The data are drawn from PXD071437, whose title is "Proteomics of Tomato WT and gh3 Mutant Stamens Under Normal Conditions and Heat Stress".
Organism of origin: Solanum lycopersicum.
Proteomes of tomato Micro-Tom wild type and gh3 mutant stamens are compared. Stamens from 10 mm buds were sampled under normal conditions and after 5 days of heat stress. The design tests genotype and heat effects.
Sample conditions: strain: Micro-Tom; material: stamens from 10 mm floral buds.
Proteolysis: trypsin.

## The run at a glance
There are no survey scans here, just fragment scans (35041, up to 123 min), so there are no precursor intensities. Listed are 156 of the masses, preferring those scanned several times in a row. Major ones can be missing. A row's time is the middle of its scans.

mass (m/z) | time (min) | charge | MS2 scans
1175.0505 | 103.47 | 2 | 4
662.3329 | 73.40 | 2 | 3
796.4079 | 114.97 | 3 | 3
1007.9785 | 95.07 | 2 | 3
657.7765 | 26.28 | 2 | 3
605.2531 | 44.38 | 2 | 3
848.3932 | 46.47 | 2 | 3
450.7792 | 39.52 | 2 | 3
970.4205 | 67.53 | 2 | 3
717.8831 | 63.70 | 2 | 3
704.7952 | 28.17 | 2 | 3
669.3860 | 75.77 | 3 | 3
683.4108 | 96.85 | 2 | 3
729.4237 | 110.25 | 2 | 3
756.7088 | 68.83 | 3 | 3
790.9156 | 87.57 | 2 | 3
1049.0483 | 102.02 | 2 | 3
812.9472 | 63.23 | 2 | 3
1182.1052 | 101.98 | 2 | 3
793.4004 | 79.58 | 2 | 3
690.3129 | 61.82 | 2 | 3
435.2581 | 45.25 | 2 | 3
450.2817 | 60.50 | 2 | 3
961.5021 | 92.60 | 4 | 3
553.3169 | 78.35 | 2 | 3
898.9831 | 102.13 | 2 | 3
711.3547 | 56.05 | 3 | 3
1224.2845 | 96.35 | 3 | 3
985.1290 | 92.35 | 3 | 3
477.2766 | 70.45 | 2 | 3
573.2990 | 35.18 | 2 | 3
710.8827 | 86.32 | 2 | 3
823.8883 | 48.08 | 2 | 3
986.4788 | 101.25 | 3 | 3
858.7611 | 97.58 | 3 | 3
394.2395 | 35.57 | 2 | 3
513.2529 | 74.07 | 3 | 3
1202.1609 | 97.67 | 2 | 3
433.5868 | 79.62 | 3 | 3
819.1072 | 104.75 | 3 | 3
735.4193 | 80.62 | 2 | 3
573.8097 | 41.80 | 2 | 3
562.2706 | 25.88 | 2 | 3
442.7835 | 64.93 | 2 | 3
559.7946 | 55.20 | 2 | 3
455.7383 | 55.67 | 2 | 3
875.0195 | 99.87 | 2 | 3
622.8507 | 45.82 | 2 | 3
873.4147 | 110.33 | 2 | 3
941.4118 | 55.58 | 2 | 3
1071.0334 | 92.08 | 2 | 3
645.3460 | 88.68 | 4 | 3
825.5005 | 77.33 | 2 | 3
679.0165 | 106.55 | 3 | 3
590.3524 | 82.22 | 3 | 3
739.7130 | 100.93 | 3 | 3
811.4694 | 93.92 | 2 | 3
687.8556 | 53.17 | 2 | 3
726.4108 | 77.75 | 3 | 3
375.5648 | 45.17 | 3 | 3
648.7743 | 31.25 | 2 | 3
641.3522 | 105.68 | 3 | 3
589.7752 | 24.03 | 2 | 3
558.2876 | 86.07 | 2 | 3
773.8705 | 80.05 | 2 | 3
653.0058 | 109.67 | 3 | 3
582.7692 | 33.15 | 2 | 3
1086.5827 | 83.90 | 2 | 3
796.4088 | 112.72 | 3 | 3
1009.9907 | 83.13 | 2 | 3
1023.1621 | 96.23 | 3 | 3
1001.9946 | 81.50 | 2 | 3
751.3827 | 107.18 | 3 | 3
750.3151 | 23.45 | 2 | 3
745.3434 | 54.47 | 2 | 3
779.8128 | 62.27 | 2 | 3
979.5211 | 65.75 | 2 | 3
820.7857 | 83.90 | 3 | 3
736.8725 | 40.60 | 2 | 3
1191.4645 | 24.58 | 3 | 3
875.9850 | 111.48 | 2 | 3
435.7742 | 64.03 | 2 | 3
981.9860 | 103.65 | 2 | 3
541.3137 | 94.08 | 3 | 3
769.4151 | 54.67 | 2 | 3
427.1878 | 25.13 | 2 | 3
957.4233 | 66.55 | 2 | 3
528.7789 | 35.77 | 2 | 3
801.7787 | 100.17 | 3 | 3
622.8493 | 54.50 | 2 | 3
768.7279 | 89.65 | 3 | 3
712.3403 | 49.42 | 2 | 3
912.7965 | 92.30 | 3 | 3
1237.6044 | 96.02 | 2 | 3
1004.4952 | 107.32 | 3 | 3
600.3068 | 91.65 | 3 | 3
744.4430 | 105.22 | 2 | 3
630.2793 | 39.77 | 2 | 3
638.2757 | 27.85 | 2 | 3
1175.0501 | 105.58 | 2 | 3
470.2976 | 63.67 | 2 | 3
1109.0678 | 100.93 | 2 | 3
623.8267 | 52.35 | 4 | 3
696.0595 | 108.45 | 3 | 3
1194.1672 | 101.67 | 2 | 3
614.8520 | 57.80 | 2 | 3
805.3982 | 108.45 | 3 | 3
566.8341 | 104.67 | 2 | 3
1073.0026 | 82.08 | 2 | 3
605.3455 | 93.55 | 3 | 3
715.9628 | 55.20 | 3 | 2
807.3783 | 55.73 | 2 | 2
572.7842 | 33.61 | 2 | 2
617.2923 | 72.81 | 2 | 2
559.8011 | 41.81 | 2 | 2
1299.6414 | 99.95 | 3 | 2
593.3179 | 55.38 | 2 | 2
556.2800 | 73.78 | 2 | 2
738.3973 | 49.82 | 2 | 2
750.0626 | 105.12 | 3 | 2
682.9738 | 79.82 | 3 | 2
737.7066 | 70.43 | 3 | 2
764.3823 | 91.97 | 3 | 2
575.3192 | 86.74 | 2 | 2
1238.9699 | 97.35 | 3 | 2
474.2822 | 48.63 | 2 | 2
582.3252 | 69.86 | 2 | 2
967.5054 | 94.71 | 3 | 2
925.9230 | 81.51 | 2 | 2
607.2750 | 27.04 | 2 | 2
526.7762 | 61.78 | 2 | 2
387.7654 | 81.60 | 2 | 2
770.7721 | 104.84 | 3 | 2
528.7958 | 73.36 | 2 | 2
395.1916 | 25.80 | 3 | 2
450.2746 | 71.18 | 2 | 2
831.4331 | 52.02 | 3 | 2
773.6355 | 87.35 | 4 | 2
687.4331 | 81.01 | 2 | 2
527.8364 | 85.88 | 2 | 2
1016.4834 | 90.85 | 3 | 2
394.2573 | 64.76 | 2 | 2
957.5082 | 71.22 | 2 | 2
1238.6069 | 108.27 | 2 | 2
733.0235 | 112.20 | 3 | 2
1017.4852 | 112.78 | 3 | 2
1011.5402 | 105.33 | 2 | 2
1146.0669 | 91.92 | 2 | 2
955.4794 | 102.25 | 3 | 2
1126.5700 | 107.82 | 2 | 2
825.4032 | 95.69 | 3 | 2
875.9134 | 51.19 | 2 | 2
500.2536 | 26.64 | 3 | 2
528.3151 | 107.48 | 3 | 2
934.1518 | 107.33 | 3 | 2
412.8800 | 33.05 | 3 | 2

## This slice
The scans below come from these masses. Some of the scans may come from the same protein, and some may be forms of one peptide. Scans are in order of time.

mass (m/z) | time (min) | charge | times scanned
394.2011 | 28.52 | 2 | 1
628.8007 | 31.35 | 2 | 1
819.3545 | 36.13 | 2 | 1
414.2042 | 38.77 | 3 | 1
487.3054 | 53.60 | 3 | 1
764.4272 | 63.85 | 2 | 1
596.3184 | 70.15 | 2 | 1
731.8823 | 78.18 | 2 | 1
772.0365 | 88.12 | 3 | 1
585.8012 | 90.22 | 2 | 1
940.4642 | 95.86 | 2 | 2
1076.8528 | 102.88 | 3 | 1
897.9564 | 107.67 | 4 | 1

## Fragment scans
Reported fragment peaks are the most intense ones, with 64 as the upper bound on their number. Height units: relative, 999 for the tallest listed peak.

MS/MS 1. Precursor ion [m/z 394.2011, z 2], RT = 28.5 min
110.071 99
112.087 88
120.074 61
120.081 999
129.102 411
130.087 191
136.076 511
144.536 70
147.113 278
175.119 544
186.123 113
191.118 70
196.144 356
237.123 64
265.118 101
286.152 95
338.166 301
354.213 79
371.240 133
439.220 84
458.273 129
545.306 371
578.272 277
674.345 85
Call: [+42.0106]-AESSPVR
ID confidence: 0.99
Other candidates: none
Assignments: 175.119 y1; 545.306 y5; 371.240 y3; 458.273 y4; 112.087 imm R-NH3; 674.345 y6; 354.213 y3-NH3

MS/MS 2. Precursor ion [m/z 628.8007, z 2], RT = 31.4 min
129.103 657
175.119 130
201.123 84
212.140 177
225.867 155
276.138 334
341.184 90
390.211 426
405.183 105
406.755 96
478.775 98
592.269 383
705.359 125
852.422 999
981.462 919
Call: M[+15.9949]KEFLSDSQR
ID confidence: 0.99
Other candidates: none
Assignments: 852.422 y7; 981.462 y8; 390.211 y3; 592.269 y5; 276.138 b2; 212.140 b2-CH4SO; 175.119 y1; 705.359 y6; 405.183 b3; 341.184 b3-CH4SO; 201.123 internal LS

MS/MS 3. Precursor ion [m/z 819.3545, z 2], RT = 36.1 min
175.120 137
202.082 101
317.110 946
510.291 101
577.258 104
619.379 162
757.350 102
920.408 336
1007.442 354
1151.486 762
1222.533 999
Call: SNDVAGSSYSSAYSSR
ID confidence: 0.99
Other candidates: none
Assignments: 1222.533 y12; 317.110 b3; 1151.486 y11; 1007.442 y9; 920.408 y8; 175.120 y1; 757.350 y7; 202.082 b2

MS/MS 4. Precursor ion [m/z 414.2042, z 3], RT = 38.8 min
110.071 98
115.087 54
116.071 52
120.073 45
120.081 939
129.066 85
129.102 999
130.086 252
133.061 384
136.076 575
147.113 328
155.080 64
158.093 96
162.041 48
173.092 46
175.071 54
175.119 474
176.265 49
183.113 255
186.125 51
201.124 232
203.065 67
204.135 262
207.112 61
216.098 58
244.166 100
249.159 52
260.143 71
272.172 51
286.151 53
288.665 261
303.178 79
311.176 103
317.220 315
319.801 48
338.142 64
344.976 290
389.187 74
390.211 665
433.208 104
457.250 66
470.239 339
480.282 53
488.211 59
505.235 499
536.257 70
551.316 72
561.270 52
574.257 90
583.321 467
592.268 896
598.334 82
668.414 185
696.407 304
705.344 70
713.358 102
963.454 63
Against scan 2, this peptide measures about 16.00 Da lighter. Recurring here: that scan's y1, y3 and y5. Moved by the same mass: that scan's b2 to 260.143, b3 to 389.187.
Call: MKEFLSDSQR
ID confidence: 0.98
Other candidates: none
Assignments: 120.081 imm F; 592.268 y5; 390.211 y3; 505.235 y4; 175.119 y1; 158.093 y1-NH3; 574.257 y5-H2O; 303.178 y2; 389.187 b3; 260.143 b2; 536.257 b4; 963.454 y8-H2O; 488.211 y4-NH3; 286.151 y2-NH3
Likely interfering peptide: MKETAEAYLGK, charge 3, m/z 414.21; its peaks: 147.113 y1; 204.135 y2; 317.220 y3; 480.282 y4; 551.316 y5; 561.270 b5

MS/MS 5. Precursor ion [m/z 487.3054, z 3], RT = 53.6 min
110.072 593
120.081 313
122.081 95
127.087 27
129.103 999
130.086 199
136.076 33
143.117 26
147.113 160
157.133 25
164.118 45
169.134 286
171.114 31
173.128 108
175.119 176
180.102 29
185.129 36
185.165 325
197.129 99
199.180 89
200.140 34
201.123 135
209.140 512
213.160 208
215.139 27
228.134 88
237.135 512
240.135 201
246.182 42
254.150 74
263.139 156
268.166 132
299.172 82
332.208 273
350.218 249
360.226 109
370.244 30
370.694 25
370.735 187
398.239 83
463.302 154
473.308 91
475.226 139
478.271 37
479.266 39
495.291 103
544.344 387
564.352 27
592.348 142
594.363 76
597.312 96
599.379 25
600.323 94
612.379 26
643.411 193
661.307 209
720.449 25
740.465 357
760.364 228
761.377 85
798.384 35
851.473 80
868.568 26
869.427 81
Call: HVLLEKPVALNVK
ID confidence: 0.99
Other candidates: none
Assignments: 129.103 y1-H2O; 110.072 imm H; 209.140 a2; 237.135 b2; 544.344 y5; 740.465 y7; 185.165 internal VL-CO; 169.134 internal PV-CO; 332.208 b3-H2O; 350.218 b3; 213.160 internal VL; 130.086 y1-NH3; 643.411 y6; 370.735 y7++; 147.113 y1; 463.302 b4; 592.348 b5; 268.166 internal PVA; 360.226 y3; 495.291 internal PVALN; 197.129 internal PV; 473.308 y4; 228.134 internal LN; 398.239 internal VALN; 299.172 internal ALN; 594.363 internal PVALNV; 246.182 y2; 185.129 internal AL; 200.140 internal LN-CO; 171.114 internal VA; 564.352 a5; 868.568 y8; 143.117 internal VA-CO; 612.379 y11++; 157.133 internal AL-CO; 720.449 b6

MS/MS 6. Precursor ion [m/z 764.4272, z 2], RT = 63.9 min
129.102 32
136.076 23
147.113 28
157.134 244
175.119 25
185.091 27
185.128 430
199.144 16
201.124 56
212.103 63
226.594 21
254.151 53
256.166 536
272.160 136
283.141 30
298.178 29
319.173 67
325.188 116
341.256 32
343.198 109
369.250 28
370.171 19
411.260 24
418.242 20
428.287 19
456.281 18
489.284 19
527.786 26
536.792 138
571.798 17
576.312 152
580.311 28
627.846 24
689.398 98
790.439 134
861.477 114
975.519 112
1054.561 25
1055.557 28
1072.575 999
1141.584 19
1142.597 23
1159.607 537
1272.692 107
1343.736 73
Call: AIALSPNATISAVGSR
ID confidence: 0.99
Other candidates: none
Assignments: 1072.575 y11; 1159.607 y12; 256.166 b3; 185.128 b2; 157.134 a2; 576.312 y6; 536.792 y11++; 272.160 internal ALS; 790.439 y8; 861.477 y9; 975.519 y10; 1272.692 y13; 689.398 y7; 1343.736 y14; 319.173 y3; 212.103 internal PN; 201.124 internal LS; 254.151 internal ALS-H2O; 341.256 a4; 283.141 internal PNA; 298.178 internal LSP; 580.311 y12++; 1055.557 y11-NH3; 369.250 b4; 185.091 internal SP; 527.786 y11-H2O++; 1054.561 y11-H2O; 175.119 y1; 627.846 y13-H2O++; 418.242 y4; 428.287 a5; 370.171 internal SPNA; 489.284 y5; 456.281 b5; 571.798 y12-NH3++

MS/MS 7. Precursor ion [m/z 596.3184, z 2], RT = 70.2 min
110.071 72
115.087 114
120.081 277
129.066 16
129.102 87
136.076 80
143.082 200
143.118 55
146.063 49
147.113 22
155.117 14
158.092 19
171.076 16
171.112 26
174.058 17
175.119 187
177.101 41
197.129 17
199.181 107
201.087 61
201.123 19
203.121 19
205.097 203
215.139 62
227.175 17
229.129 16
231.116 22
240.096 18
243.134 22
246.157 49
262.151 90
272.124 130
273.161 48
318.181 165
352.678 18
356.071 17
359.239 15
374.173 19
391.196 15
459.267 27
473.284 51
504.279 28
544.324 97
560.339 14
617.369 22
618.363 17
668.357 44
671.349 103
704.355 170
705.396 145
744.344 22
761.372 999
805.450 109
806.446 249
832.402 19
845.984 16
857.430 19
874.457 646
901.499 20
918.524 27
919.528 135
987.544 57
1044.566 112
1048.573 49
Call: FGILGC[+57.0215]ANIAR
ID confidence: 0.99
Other candidates: none
Assignments: 761.372 y7; 874.457 y8; 120.081 imm F; 205.097 b2; 175.119 y1; 704.355 y6; 318.181 b3; 1044.566 y10; 199.181 internal IL-CO; 544.324 y5; 987.544 y9; 143.118 internal GI-CO; 473.284 y4; 246.157 y2; 177.101 a2; 171.112 internal GI; 744.344 y7-NH3; 158.092 y1-NH3; 857.430 y8-NH3; 352.678 y6++; 227.175 internal IL; 229.129 y2-NH3; 359.239 y3

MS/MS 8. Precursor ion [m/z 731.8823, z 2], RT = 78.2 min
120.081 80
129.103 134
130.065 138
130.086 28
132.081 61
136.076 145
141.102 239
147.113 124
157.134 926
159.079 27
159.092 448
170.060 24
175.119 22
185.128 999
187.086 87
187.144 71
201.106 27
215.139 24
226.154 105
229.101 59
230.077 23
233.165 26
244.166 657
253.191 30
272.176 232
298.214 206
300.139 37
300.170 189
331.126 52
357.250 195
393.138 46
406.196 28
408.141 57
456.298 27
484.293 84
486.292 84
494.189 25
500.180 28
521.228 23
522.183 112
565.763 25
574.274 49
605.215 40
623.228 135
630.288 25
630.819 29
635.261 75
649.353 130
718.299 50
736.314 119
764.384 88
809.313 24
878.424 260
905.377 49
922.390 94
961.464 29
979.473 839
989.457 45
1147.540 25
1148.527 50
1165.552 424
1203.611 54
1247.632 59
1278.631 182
Call: AILWTNDYELPK
ID confidence: 0.99
Other candidates: none
Assignments: 185.128 b2; 157.134 a2; 979.473 y8; 244.166 y2; 159.092 imm W; 1165.552 y9; 878.424 y7; 272.176 internal LW-CO; 298.214 b3; 357.250 y3; 300.170 internal LW; 1278.631 y10; 136.076 imm Y; 129.103 y1-H2O; 649.353 y5; 147.113 y1; 522.183 internal NDYE; 226.154 y2-H2O; 764.384 y6; 486.292 y4; 484.293 b4; 408.141 internal DYE; 331.126 internal TND; 1148.527 y9-NH3; 574.274 y9-H2O++; 393.138 internal NDY; 961.464 y8-H2O; 630.819 y10-H2O++; 130.086 y1-NH3; 406.196 internal YEL; 456.298 a4; 1147.540 y9-H2O; 494.189 internal TNDY; 521.228 internal DYEL; 230.077 internal ND

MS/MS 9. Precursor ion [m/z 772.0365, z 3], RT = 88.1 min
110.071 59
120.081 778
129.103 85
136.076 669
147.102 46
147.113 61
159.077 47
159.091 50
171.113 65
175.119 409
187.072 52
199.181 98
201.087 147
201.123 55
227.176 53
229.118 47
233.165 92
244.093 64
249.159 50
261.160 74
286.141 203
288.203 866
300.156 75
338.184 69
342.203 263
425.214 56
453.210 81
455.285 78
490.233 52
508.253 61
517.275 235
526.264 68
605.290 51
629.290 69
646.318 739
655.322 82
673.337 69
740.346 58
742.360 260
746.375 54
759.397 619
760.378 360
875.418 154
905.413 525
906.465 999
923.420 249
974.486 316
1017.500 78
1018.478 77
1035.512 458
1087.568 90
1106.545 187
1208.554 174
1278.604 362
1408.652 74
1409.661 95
Call: SIHSTFSYLGDAEFLENDIR
ID confidence: 0.99
Other candidates: none
Assignments: 906.465 y7; 288.203 y2; 120.081 imm F; 646.318 y5; 136.076 imm Y; 759.397 y6; 905.413 b8-H2O; 1035.512 y8; 175.119 y1; 1278.604 y11; 742.360 b7-H2O; 923.420 b8; 517.275 y4; 286.141 internal LGD; 1106.545 y9; 1208.554 b11; 201.087 internal AE; 1409.661 b13 M+1; 233.165 internal FL-CO; 655.322 b6-H2O; 453.210 b8-H2O++; 1017.500 y8-H2O; 1018.478 y8-NH3; 1408.652 b13; 261.160 internal FL; 629.290 y5-NH3; 338.184 b3; 673.337 b6; 526.264 b5; 171.113 internal LG; 244.093 internal EN; 508.253 b5-H2O; 110.071 imm H; 425.214 b4; 201.123 b2; 187.072 internal DA; 229.118 internal DI; 159.077 internal DA-CO

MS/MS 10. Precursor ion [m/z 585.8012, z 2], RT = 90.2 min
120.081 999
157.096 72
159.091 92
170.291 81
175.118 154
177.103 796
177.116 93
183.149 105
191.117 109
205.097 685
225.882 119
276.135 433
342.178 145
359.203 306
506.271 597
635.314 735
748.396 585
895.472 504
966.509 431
Call: GFAFLEFPSR
ID confidence: 0.99
Other candidates: none
Assignments: 120.081 imm F; 177.103 a2; 635.314 y5; 205.097 b2; 506.271 y4; 748.396 y6; 895.472 y7; 276.135 b3; 966.509 y8; 359.203 y3; 175.118 y1; 342.178 y3-NH3

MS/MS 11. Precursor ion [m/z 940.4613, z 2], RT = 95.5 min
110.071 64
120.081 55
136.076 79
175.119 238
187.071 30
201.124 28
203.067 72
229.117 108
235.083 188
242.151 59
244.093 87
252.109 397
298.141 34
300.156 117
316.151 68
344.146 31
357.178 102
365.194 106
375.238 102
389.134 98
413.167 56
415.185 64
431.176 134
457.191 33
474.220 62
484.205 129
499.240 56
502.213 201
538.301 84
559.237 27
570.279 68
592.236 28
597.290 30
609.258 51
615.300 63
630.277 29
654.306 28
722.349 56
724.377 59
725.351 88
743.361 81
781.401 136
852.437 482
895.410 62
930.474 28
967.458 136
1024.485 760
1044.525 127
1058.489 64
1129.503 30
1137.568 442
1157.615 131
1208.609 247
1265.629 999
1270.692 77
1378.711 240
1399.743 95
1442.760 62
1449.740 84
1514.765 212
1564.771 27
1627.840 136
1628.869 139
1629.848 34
Call: SDLDALGALGDAGWYSIR
ID confidence: 0.99
Other candidates: none
Assignments: 1265.629 y12; 1024.485 y9; 852.437 y7; 1137.568 y10; 1208.609 y11; 1378.711 y13; 175.119 y1; 502.213 b5; 967.458 y8; 781.401 y6; 431.176 b4; 484.205 b5-H2O; 300.156 internal LDA; 229.117 internal DL; 375.238 y3; 357.178 internal DALG; 725.351 b8-H2O; 244.093 internal GDA; 538.301 y4; 1449.740 y14; 743.361 b8; 136.076 imm Y; 203.067 b2; 316.151 b3; 415.185 internal DLDA; 615.300 b6; 474.220 a5; 242.151 internal ALG; 724.377 y5; 413.167 b4-H2O; 298.141 b3-H2O; 344.146 internal DLD; 597.290 b6-H2O; 187.071 internal DA; 654.306 b7-H2O; 201.124 internal SI; 1564.771 y15

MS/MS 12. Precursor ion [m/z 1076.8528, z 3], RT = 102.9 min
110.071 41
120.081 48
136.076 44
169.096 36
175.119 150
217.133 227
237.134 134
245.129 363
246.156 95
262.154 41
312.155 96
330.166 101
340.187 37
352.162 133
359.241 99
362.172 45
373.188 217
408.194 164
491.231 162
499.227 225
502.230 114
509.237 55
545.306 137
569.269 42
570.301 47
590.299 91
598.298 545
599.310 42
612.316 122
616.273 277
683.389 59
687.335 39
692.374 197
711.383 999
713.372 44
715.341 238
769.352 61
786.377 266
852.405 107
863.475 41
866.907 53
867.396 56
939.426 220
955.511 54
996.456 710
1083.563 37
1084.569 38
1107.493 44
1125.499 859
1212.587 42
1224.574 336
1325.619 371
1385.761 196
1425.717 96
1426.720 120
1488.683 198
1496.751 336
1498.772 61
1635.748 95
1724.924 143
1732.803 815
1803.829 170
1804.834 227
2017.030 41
Call: VHDFVIPFQENVAPFYTVEGSC[+57.0215]FGELAR
ID confidence: 0.99
Other candidates: none
Assignments: 711.383 b6; 1125.499 y10; 1732.803 y15; 996.456 y9; 598.298 b5; 1325.619 y12; 245.129 internal PF; 1224.574 y11; 1496.751 b13; 616.273 internal PFQEN; 715.341 internal PFQENV; 217.133 internal PF-CO; 1804.834 y16 M+1; 499.227 b4; 939.426 y8; 373.188 internal PFQ; 1488.683 y13; 692.374 y6; 1803.829 y16; 408.194 internal PFY; 175.119 y1; 545.306 y5; 237.134 b2; 352.162 b3; 1426.720 b12 M+1; 502.230 internal PFQE; 852.405 y7; 330.166 internal TVE; 359.241 y3; 1425.717 b12; 312.155 internal TVE-H2O; 246.156 y2; 1635.748 y14; 683.389 a6; 509.237 internal PFYT; 955.511 b8; 866.907 y15++; 120.081 imm F; 570.301 a5; 362.172 internal DFV; 136.076 imm Y; 1107.493 y10-H2O; 110.071 imm H; 1084.569 b9 M+1; 1083.563 b9; 169.096 internal AP

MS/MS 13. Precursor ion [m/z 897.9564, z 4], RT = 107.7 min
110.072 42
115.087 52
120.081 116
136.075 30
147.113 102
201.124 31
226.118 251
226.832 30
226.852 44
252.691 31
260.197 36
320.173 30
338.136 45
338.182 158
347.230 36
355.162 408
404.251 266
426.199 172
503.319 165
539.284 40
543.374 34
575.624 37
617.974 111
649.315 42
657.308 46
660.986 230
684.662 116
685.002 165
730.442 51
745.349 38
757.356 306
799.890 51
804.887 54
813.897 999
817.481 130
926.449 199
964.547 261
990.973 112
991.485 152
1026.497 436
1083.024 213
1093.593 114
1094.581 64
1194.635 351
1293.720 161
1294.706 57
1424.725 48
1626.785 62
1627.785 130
Call: SIHPAPSEHQVNTDLPQEALMVTEFSNLVGSIK
ID confidence: 0.99
Other candidates: none
Assignments: 813.897 b15++; 1026.497 b19++; 355.162 internal PQE; 1194.635 y11; 757.356 b14++; 404.251 y4; 964.547 y9; 226.118 internal PQ; 660.986 b18+++; 1083.024 b20++; 926.449 b17++; 426.199 internal PQEA; 685.002 b19+++ M+1; 503.319 y5; 1293.720 y12; 338.182 b3; 817.481 y8; 120.081 imm F; 684.662 b19+++; 1093.593 y10; 990.973 b18++; 617.974 b17+++; 147.113 y1; 1626.785 b15; 804.887 b15-H2O++; 730.442 y7; 649.315 b12++; 110.072 imm H; 539.284 internal PQEAL; 347.230 y3; 260.197 y2; 201.124 b2; 320.173 b3-H2O

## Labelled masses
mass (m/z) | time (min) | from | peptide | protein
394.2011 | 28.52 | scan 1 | [+42.0106]-AESSPVR | Uncharacterized protein (A0A3Q7G465)
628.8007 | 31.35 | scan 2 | M[+15.9949]KEFLSDSQR | Uncharacterized protein (A0A3Q7G465)
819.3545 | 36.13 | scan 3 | SNDVAGSSYSSAYSSR | RRM domain-containing protein (A0A3Q7EKA1)
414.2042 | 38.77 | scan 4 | MKEFLSDSQR | Uncharacterized protein (A0A3Q7G465)
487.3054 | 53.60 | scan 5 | HVLLEKPVALNVK | Uncharacterized protein (A0A3Q7G465)
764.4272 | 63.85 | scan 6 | AIALSPNATISAVGSR | Uncharacterized protein (A0A3Q7G465)
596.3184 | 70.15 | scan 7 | FGILGC[+57.0215]ANIAR | Uncharacterized protein (A0A3Q7G465)
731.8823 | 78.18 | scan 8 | AILWTNDYELPK | Uncharacterized protein (A0A3Q7G465)
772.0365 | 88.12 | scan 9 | SIHSTFSYLGDAEFLENDIR | Uncharacterized protein (A0A3Q7G465)
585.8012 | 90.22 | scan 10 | GFAFLEFPSR | RRM domain-containing protein (A0A3Q7EKA1)
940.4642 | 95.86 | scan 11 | SDLDALGALGDAGWYSIR | Uncharacterized protein (A0A3Q7G465)
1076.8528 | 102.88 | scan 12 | VHDFVIPFQENVAPFYTVEGSC[+57.0215]FGELAR | Uncharacterized protein (A0A3Q7G465)
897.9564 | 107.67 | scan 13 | SIHPAPSEHQVNTDLPQEALMVTEFSNLVGSIK | Uncharacterized protein (A0A3Q7G465)

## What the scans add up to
- Scans 1, 2, 4, 5, 6, 7, 8, 9, 11, 12 and 13: 10 peptides of Uncharacterized protein (LOC101260931, A0A3Q7G465). These scans cover residues 2-19, 24-39, 97-109, 140-149, 155-174, 177-206 and 262-322 of its 361 residues.
- Scans 3 and 10: 2 peptides of RRM domain-containing protein (A0A3Q7EKA1). These scans cover residues 658-667 and 1105-1120 of its 1137 residues.